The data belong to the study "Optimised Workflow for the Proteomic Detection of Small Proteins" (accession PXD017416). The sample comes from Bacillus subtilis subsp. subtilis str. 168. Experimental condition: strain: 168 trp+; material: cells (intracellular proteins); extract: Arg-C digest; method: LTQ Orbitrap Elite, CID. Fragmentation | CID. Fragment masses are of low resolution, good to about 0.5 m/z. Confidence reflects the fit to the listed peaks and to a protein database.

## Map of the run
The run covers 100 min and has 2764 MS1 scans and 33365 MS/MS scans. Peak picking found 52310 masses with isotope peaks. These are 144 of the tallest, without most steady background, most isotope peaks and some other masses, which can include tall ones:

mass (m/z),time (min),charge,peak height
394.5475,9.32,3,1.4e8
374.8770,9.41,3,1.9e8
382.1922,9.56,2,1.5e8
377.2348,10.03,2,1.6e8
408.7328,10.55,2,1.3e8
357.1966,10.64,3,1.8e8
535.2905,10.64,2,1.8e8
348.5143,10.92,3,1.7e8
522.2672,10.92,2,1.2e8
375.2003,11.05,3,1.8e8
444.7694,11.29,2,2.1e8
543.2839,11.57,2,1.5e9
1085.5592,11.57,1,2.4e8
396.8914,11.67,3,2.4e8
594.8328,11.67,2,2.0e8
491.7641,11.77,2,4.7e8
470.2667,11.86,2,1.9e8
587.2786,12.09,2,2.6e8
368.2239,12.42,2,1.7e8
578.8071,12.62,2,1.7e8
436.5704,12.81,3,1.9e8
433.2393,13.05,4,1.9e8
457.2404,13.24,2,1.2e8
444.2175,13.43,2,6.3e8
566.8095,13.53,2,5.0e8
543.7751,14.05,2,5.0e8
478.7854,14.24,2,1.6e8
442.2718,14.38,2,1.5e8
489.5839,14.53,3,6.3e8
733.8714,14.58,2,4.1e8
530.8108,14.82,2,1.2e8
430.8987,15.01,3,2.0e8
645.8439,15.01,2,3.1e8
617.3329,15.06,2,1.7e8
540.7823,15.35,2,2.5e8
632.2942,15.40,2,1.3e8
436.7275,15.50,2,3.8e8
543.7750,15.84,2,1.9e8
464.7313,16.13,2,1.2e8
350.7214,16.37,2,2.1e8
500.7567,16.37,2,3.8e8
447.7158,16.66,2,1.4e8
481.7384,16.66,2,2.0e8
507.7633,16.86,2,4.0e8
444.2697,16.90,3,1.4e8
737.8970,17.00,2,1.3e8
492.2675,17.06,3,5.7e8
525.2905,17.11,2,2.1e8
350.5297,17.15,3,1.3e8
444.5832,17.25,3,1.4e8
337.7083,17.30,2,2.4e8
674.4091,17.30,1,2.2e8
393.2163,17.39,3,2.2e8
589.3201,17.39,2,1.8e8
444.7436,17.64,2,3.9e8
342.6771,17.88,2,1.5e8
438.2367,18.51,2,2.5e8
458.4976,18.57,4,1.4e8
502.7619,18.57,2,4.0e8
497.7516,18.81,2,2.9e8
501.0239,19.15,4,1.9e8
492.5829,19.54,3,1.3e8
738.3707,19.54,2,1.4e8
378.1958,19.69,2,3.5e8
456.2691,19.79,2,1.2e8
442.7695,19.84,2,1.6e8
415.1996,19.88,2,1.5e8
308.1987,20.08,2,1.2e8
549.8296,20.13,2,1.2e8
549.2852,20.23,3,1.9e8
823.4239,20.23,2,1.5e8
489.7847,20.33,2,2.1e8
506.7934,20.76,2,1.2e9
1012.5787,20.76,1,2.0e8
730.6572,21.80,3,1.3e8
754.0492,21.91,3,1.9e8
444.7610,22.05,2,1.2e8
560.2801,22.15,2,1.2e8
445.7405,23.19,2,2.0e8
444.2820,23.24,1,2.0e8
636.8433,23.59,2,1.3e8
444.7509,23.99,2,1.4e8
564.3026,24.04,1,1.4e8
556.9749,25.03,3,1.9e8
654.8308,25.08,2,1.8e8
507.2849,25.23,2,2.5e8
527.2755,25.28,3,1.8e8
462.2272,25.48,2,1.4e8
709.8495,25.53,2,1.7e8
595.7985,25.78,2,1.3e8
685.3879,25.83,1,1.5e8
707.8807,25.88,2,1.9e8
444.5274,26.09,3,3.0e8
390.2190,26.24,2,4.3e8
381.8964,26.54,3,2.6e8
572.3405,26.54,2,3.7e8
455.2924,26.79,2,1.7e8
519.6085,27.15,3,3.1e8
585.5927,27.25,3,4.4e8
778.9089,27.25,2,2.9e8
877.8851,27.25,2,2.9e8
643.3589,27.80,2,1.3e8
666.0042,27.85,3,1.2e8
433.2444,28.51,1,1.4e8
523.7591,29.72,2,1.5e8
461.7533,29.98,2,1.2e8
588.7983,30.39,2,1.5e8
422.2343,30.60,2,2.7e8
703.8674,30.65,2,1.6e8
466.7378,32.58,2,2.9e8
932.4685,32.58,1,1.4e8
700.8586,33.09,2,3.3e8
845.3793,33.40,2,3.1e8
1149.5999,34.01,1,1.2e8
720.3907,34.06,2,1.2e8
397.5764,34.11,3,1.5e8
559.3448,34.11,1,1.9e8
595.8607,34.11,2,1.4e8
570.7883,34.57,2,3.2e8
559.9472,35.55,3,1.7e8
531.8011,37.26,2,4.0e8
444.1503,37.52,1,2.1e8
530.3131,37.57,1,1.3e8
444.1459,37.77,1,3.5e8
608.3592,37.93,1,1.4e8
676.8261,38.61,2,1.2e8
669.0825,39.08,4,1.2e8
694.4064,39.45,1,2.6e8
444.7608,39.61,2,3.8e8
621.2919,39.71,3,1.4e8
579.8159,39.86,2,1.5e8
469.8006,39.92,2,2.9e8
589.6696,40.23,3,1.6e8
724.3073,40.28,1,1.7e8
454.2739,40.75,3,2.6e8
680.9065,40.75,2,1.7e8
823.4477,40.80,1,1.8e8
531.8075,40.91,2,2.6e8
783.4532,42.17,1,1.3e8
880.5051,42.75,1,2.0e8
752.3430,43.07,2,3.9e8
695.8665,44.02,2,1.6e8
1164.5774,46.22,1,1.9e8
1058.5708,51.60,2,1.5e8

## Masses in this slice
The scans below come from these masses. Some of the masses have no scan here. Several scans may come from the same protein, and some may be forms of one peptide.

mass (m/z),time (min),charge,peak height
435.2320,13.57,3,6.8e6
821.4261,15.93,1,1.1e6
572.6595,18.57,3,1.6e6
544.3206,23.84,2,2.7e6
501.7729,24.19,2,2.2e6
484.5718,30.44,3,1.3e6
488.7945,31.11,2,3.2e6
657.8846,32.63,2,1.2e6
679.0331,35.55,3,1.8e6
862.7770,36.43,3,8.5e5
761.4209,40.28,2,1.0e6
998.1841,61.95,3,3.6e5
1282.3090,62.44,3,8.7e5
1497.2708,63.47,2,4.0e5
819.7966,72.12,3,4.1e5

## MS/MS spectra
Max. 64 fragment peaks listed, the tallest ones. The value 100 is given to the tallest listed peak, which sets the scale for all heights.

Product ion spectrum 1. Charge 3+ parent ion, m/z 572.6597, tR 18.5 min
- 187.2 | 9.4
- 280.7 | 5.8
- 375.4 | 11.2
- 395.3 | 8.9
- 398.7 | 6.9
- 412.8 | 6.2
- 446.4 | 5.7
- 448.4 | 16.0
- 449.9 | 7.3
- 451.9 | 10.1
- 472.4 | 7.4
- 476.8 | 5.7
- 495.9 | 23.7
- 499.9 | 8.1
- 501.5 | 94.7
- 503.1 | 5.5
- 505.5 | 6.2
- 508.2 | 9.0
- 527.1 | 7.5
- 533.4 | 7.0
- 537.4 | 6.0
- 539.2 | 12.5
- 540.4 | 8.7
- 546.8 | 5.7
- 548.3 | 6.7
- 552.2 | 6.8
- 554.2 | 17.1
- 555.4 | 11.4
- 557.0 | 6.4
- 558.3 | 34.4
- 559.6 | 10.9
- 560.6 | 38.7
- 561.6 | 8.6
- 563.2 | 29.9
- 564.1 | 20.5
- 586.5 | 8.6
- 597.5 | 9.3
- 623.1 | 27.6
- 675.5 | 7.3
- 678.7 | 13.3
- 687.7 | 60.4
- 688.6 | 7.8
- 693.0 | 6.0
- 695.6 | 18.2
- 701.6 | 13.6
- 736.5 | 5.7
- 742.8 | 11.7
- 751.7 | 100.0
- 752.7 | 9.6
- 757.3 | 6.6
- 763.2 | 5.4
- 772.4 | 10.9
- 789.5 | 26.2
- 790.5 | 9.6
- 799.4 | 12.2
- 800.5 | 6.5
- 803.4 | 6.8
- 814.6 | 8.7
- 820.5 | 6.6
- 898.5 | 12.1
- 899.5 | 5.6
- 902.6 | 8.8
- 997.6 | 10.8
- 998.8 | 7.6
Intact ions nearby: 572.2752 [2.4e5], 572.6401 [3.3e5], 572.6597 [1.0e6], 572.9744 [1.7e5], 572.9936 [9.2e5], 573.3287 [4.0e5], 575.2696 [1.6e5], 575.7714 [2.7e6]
What each peak is: 375.4 y3, 560.6 y5, 675.5 y6, 789.5 y7, 395.3 y7(2+), 902.6 y8, 451.9 y8(2+), 623.1 y11(2+), 687.7 y12(2+), 751.7 y13(2+), 501.5 y13(3+), 539.2 y14(3+), 472.4 b4, 701.6 b6, 814.6 b7, 678.7 y12-18(2+), 742.8 y13-18(2+), 187.2 a2, 561.6 y5 13C, 790.5 y7 13C
Ranking:
1. TLKETQILNDGKTVR (0.99)

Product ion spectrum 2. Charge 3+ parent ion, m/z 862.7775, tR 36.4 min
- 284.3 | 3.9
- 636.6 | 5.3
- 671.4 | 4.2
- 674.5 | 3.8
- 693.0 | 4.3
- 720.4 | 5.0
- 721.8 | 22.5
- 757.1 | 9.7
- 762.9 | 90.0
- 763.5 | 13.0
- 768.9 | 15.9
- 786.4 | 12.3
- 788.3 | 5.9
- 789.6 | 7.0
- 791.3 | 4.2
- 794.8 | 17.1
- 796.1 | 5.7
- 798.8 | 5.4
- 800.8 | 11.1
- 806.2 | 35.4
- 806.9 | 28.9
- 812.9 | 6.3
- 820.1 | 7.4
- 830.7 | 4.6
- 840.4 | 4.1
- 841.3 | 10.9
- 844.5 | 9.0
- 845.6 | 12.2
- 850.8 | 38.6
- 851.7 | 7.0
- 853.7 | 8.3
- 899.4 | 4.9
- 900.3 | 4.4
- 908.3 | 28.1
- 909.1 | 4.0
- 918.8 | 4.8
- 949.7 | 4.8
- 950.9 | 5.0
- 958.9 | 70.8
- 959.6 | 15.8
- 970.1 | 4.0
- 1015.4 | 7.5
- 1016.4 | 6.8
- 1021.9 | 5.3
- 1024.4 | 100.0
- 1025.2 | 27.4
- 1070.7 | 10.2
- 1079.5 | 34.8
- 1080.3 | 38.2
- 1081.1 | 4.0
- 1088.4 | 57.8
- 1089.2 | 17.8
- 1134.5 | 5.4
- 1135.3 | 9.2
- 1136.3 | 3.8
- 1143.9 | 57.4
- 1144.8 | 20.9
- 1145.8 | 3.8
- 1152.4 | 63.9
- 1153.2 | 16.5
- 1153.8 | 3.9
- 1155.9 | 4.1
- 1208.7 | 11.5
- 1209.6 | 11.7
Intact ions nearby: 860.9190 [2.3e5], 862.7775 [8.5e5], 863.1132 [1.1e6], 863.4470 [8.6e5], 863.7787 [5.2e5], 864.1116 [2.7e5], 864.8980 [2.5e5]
What each peak is: 674.5 y5, 788.3 y6, 636.6 y10(2+), 693.0 y11(2+), 721.8 y12(2+), 786.4 y13(2+), 850.8 y14(2+), 908.3 y15(2+), 958.9 y16(2+), 1024.4 y17(2+), 1088.4 y18(2+), 1152.4 y19(2+), 1208.7 y20(2+), 806.2 y20(3+), 284.3 b3, 671.4 b6
Ranking:
1. GLIQQMTDEEGLNKQLNEEKIR (0.99)

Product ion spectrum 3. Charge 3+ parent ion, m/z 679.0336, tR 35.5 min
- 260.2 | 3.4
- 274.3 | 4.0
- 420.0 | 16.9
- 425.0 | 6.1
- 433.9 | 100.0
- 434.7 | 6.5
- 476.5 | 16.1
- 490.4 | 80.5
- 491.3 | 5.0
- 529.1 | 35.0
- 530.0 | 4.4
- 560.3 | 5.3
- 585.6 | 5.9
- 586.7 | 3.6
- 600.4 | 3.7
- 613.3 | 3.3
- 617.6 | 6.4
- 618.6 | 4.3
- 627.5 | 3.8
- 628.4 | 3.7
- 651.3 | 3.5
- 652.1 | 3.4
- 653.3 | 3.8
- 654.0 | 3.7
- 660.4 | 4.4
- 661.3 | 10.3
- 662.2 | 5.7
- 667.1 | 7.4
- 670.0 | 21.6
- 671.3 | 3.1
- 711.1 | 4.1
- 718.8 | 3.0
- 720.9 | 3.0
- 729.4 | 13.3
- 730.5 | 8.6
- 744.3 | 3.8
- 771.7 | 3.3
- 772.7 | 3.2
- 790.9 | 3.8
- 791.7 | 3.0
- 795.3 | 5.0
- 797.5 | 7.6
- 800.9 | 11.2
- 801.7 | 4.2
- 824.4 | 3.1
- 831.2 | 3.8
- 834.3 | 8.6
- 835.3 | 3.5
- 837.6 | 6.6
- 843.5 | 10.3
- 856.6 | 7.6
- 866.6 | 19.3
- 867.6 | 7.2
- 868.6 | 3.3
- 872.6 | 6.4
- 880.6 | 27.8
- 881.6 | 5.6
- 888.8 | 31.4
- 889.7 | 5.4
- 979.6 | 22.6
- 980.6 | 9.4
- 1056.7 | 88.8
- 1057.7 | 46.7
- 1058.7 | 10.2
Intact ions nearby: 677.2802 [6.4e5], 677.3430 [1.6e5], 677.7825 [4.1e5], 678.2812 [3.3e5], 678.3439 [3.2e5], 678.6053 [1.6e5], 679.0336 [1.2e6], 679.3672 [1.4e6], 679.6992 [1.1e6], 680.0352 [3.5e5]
What each peak is: 730.5 y6, 801.7 y7, 872.6 y8, 1056.7 y10, 529.1 y10(2+), 729.4 b6, 866.6 b7, 433.9 b7(2+), 979.6 b8, 490.4 b8(2+), 831.2 b15(2+), 888.8 b16(2+), 867.6 b7 13C, 980.6 b8 13C, 1057.7 y10 13C
Ranking:
1. NREISEHIPSAALIEDIK (0.99)

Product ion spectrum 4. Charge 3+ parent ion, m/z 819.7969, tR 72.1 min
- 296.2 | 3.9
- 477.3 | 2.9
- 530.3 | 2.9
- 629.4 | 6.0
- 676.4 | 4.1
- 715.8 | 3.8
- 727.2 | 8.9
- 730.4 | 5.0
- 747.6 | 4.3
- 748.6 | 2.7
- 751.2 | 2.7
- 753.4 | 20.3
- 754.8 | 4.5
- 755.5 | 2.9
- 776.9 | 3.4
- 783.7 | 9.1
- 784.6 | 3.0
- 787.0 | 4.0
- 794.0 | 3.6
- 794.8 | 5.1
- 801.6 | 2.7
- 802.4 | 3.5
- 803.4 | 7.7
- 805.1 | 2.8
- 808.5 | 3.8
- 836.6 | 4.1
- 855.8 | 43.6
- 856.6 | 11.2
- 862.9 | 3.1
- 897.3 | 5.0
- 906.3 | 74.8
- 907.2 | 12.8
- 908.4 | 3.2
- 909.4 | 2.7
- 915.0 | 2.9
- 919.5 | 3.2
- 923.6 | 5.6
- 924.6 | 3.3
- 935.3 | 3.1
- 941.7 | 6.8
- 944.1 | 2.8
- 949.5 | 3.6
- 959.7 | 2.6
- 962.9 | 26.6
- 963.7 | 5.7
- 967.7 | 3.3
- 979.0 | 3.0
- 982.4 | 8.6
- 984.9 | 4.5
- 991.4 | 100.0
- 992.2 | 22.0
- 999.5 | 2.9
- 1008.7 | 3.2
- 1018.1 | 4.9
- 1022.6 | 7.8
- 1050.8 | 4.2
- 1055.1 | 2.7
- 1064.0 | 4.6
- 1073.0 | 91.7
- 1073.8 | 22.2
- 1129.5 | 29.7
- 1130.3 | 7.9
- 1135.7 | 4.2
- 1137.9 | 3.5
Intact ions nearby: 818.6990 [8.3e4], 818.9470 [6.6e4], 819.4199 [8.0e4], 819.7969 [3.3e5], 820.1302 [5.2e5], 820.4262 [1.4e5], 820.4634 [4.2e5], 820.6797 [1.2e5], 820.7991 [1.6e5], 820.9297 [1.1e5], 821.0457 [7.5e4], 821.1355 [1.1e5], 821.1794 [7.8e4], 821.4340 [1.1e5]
What each peak is: 836.6 y7, 949.5 y8, 676.4 y12(2+), 727.2 y13(2+), 783.7 y14(2+), 855.8 y16(2+), 906.3 y17(2+), 962.9 y18(2+), 991.4 y19(2+), 1073.0 y20(2+), 1129.5 y21(2+), 753.4 y21(3+), 477.3 b4, 296.2 b3-18, 629.4 b6-18, 730.4 b7-18, 982.4 y19-18(2+) or y19-17(2+)
Ranking:
1. VTIYGLTSGLTTLSTIFTTLAKR (0.99)

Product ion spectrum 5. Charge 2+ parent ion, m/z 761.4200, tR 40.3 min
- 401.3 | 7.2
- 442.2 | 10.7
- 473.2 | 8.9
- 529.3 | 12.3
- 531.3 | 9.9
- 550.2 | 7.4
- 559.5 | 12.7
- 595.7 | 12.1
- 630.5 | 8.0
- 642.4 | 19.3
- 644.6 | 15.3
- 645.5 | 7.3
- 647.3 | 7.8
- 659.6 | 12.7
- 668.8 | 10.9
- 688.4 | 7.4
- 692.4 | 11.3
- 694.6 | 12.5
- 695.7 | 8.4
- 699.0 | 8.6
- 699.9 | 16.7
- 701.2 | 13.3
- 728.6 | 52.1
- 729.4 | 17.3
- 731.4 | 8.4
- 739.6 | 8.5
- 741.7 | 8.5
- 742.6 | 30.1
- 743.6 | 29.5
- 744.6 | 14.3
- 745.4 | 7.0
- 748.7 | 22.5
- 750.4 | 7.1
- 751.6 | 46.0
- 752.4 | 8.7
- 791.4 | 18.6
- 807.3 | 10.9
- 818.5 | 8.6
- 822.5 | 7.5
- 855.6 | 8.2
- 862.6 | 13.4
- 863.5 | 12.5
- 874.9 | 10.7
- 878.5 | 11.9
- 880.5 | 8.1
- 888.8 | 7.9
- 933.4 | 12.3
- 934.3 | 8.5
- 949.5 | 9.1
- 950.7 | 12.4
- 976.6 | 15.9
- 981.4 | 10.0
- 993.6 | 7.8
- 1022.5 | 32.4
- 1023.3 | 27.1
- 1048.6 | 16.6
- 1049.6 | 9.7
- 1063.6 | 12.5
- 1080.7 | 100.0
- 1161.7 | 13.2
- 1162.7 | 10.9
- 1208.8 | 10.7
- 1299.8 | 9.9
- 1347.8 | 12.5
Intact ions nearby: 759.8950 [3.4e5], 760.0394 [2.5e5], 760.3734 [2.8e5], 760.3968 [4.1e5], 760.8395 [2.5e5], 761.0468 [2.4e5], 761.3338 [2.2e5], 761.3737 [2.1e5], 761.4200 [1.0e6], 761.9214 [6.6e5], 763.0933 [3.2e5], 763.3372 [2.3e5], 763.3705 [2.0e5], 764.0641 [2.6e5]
What each peak is: 401.3 y3, 529.3 y4, 642.4 y5, 741.7 y6, 855.6 y7, 1080.7 y9, 1208.8 y10, 442.2 b4, 880.5 b8, 993.6 b9, 1347.8 b12, 1063.6 y9-17, 862.6 b8-18, 976.6 b9-17
Ranking:
1. ANQQPQNVLQLLR (0.99)

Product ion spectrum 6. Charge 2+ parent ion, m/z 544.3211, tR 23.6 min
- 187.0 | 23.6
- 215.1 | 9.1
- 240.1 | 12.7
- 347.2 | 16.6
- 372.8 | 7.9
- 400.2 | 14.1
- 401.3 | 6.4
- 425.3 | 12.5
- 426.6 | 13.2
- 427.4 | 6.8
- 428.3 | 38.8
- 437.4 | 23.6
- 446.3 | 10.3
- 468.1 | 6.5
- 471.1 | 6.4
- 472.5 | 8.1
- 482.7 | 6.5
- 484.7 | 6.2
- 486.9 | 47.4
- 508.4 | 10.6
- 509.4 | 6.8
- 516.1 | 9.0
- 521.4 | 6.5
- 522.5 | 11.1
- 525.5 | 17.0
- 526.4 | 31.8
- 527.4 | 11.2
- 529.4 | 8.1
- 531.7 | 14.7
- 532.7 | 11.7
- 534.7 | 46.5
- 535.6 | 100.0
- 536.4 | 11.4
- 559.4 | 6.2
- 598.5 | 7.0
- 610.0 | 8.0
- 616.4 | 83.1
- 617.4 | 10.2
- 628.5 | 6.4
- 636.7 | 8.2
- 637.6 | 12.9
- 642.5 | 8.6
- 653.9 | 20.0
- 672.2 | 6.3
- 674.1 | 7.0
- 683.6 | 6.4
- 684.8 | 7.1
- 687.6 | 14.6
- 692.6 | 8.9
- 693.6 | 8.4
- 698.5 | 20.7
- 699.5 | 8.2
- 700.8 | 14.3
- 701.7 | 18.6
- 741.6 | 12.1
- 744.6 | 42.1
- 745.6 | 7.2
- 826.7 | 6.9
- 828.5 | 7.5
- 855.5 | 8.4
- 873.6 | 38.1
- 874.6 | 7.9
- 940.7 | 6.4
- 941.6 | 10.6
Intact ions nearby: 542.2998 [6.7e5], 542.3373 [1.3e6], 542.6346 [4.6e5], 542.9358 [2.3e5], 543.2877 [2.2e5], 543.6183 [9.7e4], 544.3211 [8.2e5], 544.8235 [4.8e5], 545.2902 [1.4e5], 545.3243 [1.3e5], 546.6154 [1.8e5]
What each peak is: 347.2 y3, 446.3 y4, 559.4 y5, 616.4 y6, 744.6 y7, 372.8 y7(2+), 873.6 y8, 437.4 y8(2+), 486.9 y9(2+), 215.1 b2, 529.4 b5, 642.5 b6, 741.6 b7, 828.5 b8, 941.6 b9, 598.5 y6-18, 428.3 y4-18 or y8-18(2+), 535.6 parent-18(2+), 617.4 y6 13C, 745.6 y7 13C, 874.6 y8 13C
Ranking:
1. DVEKGIVSIK (0.99)

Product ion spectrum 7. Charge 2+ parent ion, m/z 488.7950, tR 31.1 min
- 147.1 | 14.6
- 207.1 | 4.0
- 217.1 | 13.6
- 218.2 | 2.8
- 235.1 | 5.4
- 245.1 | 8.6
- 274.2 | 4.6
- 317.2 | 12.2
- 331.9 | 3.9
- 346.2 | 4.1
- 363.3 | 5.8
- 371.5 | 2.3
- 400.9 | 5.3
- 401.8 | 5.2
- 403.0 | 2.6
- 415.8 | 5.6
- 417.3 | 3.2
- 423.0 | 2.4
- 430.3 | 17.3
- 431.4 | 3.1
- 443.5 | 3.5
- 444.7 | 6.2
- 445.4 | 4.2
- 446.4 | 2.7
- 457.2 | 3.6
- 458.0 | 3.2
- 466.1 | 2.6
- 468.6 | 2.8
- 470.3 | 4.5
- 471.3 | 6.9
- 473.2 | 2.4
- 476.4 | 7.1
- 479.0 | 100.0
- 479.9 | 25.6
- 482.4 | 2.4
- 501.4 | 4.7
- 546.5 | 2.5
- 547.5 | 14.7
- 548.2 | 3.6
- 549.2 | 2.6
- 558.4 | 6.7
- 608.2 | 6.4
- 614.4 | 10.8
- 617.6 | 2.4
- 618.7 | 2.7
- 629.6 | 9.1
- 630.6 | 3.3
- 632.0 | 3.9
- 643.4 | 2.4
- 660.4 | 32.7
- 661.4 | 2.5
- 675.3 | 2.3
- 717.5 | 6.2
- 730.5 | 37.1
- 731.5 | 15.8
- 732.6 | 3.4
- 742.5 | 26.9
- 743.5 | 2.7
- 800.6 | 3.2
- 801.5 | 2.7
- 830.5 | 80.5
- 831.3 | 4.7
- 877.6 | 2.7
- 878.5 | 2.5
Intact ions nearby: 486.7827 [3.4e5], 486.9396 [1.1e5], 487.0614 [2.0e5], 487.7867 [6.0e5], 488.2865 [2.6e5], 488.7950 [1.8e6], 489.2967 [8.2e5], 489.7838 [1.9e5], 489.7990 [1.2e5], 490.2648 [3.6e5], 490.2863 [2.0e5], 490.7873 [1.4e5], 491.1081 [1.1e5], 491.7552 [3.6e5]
What each peak is: 147.1 y1, 317.2 y3, 430.3 y4, 501.4 y5, 614.4 y6, 742.5 y7, 235.1 b2, 363.3 b3, 476.4 b4, 547.5 b5, 660.4 b6, 717.5 b7, 830.5 b8, 217.1 b2-18, 346.2 b3-17, 643.4 b6-17, 207.1 a2, 431.4 y4 13C, 661.4 b6 13C, 743.5 y7 13C, 831.3 b8 13C
Ranking:
1. YAKIALGIQ (0.99)

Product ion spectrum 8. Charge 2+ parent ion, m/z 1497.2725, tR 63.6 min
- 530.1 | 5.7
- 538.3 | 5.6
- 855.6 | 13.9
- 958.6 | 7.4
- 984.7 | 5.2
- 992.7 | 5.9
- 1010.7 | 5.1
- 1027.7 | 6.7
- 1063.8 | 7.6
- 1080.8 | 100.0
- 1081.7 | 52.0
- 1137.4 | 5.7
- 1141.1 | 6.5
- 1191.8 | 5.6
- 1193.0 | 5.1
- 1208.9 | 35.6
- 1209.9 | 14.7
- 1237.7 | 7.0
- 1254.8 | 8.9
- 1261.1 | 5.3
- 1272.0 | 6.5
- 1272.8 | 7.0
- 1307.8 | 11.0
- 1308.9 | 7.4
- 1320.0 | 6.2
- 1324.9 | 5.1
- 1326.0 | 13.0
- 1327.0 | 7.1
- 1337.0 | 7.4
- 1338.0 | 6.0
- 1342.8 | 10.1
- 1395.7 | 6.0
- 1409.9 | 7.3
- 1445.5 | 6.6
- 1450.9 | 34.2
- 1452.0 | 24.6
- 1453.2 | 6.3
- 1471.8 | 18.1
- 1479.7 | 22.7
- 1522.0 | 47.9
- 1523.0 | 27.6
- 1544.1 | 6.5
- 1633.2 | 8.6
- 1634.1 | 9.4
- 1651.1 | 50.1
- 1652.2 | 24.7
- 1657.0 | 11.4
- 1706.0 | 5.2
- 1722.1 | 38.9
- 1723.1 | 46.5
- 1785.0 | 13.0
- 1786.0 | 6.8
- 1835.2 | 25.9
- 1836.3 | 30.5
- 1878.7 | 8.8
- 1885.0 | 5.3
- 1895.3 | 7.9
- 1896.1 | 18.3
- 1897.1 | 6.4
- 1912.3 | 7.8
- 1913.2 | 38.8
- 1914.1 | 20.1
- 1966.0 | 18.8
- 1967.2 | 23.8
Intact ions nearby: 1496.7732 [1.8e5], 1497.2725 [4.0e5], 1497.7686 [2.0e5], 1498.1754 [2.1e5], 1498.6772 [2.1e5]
What each peak is: 855.6 y7, 1080.8 y9, 1208.9 y10, 1337.0 y11, 1450.9 y12, 1522.0 y13, 1651.1 y14, 1722.1 y15, 1835.2 y16, 1966.0 y17, 1027.7 b10, 1272.0 b12, 1342.8 b13, 1471.8 b14, 1657.0 b16, 1785.0 b17, 1913.2 b18, 1063.8 y9-17, 1191.8 y10-17, 1320.0 y11-17, 1010.7 b10-17, 1254.8 b12-17, 1324.9 b13-18, 1896.1 b18-17, 1885.0 a18, 1081.7 y9 13C, 1193.0 y10-17 13C, 1209.9 y10 13C, 1338.0 y11 13C, 1452.0 y12 13C, 1523.0 y13 13C, 1652.2 y14 13C, 1723.1 y15 13C, 1786.0 b17 13C, 1836.3 y16 13C, 1897.1 b18-17 13C, 1914.1 b18 13C, 1967.2 y17 13C
Ranking:
1. NNILSQASQAMLAQ[Deamidated]ANQQPQNVLQLLR via the M+1 peak (0.75)

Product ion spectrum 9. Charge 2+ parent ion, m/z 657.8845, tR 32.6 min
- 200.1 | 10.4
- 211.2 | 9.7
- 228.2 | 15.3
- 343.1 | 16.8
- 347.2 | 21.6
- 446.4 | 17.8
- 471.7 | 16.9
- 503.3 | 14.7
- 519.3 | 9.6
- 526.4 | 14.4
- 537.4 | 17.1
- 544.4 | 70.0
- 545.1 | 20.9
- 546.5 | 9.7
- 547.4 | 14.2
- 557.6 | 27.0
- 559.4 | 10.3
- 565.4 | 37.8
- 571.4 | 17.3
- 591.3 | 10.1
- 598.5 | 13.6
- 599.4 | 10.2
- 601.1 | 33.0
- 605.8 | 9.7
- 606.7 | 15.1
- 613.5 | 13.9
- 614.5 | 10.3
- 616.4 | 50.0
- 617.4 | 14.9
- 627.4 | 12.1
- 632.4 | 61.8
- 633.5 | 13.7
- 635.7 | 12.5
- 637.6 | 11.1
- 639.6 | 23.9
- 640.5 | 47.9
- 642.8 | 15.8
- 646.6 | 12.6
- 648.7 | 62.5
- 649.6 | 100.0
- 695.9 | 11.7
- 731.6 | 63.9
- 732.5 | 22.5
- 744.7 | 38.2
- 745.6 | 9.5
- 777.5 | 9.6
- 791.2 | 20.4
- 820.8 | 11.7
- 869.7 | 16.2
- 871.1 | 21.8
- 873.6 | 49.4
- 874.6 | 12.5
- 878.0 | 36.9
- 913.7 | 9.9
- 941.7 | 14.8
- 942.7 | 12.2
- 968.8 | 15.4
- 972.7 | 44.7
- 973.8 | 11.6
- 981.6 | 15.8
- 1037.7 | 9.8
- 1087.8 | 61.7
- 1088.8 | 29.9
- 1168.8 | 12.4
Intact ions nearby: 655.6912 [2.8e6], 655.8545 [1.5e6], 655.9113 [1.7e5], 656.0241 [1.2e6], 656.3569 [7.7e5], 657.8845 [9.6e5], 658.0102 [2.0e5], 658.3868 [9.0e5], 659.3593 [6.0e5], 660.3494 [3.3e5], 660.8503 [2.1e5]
Against scan 6, this peptide measures about 227.13 Da heavier. Shared peaks include that scan's y3, y4, y5, y6, y7 and y8. Moved by the same mass: that scan's b6 to 869.7 (b8 here), b9 to 1168.8 (b11 here).
What each peak is: 347.2 y3, 446.4 y4, 559.4 y5, 616.4 y6, 744.7 y7, 873.6 y8, 972.7 y9, 1087.8 y10, 544.4 y10(2+), 601.1 y11(2+), 228.2 b2, 343.1 b3, 571.4 b5, 869.7 b8, 1168.8 b11, 598.5 y6-18, 211.2 b2-17, 1037.7 b10-18, 648.7 parent-18(2+), 617.4 y6 13C, 745.6 y7 13C, 874.6 y8 13C, 973.8 y9 13C, 1088.8 y10 13C
Ranking:
1. NLDVEKGIVSIK (0.99)

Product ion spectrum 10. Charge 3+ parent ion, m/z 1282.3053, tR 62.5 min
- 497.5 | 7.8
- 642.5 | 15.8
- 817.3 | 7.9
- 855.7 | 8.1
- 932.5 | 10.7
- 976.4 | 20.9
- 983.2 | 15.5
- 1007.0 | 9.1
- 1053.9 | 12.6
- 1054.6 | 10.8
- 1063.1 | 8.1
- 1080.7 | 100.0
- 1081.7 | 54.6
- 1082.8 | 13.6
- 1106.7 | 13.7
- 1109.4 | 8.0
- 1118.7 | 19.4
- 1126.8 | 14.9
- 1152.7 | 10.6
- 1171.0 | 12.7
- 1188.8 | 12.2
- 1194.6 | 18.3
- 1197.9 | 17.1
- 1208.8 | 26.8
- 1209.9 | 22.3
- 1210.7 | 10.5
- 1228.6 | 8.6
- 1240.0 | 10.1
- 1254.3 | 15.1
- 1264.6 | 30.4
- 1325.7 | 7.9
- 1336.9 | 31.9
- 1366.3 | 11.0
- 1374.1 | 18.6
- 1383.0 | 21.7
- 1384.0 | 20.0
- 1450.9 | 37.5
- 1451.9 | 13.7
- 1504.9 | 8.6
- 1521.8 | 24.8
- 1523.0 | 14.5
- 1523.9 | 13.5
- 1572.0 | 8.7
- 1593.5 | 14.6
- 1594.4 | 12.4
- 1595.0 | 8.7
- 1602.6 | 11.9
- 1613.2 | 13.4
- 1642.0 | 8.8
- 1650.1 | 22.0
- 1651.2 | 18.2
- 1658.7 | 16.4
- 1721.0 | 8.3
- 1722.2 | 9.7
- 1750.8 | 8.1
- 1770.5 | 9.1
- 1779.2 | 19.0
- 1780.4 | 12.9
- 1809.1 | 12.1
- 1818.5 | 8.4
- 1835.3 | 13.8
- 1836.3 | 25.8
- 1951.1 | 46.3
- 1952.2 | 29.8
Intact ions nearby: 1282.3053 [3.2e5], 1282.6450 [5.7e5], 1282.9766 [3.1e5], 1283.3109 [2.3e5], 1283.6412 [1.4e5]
What each peak is: 642.5 y5, 855.7 y7, 1080.7 y9, 1208.8 y10, 1336.9 y11, 1450.9 y12, 1521.8 y13, 1650.1 y14, 1721.0 y15, 983.2 y17(2+), 1325.7 y24(2+), 1194.6 b10, 1809.1 b16, 1197.9 b22(2+), 1658.7 b30(2+), 1779.2 b32(2+), 1504.9 y13-17, 1152.7 y21-18(2+), 1188.8 b22-18(2+), 1081.7 y9 13C, 1209.9 y10 13C, 1451.9 y12 13C, 1523.0 y13 13C, 1651.2 y14 13C
Ranking:
1. EMSEFTKNNILSQASQAMLAQANQQPQNVLQLLR via the M+1 peak (0.55)
2. EMSEFTKNN[Deamidated]ILSQASQAMLAQANQQPQNVLQLLR (0.10)
3. EMSEFTKN[Deamidated]NILSQASQAMLAQANQQPQNVLQLLR (0.05)
4. EMSEFTKNNILSQASQ[Deamidated]AMLAQANQQPQNVLQLLR (0.05)

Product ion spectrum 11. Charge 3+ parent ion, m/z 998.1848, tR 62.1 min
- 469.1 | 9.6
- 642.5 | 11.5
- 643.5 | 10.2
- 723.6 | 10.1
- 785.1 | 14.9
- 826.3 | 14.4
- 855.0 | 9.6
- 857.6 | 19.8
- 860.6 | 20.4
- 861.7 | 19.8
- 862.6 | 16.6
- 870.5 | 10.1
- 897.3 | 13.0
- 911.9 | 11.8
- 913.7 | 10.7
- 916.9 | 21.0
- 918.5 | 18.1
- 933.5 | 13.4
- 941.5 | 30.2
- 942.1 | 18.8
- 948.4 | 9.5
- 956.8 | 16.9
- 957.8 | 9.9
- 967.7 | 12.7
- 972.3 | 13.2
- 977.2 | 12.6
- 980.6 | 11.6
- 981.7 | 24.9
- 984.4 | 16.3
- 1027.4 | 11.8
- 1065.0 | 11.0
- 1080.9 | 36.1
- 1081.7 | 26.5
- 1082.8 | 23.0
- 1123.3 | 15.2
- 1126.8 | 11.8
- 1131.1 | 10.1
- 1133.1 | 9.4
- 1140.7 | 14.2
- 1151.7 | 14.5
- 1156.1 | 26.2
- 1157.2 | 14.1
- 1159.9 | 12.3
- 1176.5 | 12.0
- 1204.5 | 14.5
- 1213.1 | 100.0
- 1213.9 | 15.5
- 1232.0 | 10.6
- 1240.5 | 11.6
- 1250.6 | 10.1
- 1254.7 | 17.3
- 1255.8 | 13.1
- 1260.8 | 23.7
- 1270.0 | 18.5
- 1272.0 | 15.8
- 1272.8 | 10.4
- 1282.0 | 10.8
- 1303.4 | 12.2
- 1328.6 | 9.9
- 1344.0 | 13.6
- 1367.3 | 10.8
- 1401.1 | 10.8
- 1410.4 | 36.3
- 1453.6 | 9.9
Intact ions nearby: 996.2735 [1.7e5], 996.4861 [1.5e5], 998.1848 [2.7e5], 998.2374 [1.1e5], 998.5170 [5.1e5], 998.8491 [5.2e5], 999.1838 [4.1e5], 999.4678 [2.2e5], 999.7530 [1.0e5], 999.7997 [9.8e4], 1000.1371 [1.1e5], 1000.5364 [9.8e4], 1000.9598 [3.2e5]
What each peak is: 642.5 y5, 1080.9 y9, 723.6 y6-18, 1254.7 b12-18, 1081.7 y9 13C, 1255.8 b12-18 13C
Ranking:
1. N[Deamidated]NILSQASQAMLAQANQQPQNVLQLLR (0.10)
2. NNILSQASQ[Deamidated]AMLAQANQQPQNVLQLLR (0.10)
3. NNILSQASQAMLAQANQQPQNVLQ[Deamidated]LLR (0.05)
4. NNILSQ[Deamidated]ASQAMLAQANQQPQNVLQLLR (0.05)

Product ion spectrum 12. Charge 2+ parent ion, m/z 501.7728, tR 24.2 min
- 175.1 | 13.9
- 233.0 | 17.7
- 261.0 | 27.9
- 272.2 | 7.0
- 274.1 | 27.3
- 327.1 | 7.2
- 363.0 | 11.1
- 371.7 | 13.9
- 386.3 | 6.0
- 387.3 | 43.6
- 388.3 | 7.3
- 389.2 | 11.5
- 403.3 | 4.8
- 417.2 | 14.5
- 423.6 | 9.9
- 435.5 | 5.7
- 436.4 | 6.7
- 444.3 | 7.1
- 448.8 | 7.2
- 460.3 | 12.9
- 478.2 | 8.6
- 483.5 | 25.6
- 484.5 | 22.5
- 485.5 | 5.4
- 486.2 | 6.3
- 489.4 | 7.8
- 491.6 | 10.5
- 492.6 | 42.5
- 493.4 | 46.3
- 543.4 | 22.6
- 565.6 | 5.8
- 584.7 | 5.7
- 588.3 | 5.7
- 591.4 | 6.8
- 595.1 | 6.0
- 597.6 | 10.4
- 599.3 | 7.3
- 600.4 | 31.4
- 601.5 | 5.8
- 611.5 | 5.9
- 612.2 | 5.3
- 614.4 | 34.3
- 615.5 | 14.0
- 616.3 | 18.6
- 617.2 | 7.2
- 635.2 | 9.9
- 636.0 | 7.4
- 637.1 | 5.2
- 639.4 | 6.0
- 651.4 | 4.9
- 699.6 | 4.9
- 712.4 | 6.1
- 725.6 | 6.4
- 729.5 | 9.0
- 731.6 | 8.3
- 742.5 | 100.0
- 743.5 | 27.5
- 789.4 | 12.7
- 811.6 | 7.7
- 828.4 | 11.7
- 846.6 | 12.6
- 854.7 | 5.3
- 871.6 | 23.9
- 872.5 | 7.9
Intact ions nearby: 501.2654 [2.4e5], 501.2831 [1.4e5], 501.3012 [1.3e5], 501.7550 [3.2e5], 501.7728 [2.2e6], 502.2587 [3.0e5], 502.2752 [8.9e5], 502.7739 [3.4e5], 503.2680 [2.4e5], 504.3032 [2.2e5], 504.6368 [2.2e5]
What each peak is: 175.1 y1, 274.1 y2, 387.3 y3, 614.4 y5, 742.5 y6, 371.7 y6(2+), 871.6 y7, 436.4 y7(2+), 261.0 b2, 389.2 b3, 616.3 b5, 828.4 b7, 486.2 b4-17, 599.3 b5-17, 712.4 b6-17, 233.0 a2, 588.3 a5, 492.6 parent-18(2+), 388.3 y3 13C, 615.5 y5 13C, 617.2 b5 13C, 743.5 y6 13C, 872.5 y7 13C
Ranking:
1. MEQNLIVR (0.99)

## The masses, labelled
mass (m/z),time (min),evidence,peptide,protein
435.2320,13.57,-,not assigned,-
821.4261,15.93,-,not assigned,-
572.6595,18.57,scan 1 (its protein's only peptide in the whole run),TLKETQILNDGKTVR,bslB (rests on one peptide)
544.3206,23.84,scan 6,DVEKGIVSIK,yabP
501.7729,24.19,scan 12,MEQNLIVR,lysC
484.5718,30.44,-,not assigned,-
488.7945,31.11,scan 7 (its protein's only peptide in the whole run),YAKIALGIQ,yitW (rests on one peptide)
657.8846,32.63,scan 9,NLDVEKGIVSIK,yabP
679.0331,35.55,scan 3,NREISEHIPSAALIEDIK,rpsI
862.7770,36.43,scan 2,GLIQQMTDEEGLNKQLNEEKIR,tyrS1
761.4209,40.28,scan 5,ANQQPQNVLQLLR,hag (or a close relative)
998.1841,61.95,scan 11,N[Deamidated]NILSQASQAMLAQANQQPQNVLQLLR (only a guess),"hag, if the peptide is right"
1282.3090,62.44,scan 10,EMSEFTKNNILSQASQAMLAQANQQPQNVLQLLR via the M+1 peak (uncertain),"hag, if the peptide is right"
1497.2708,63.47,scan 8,NNILSQASQAMLAQ[Deamidated]ANQQPQNVLQLLR via the M+1 peak (uncertain),"hag, if the peptide is right"
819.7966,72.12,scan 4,VTIYGLTSGLTTLSTIFTTLAKR,lysC

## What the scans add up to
- Scans 4 and 12: 2 peptides of Aspartokinase 2 (lysC, P08495). These scans cover residues 246-253 and 264-286 of its 408 residues.
- Scans 6 and 9: 2 peptides of Spore protein YabP (yabP, P37558). These scans cover residues 63-74 of its 100 residues.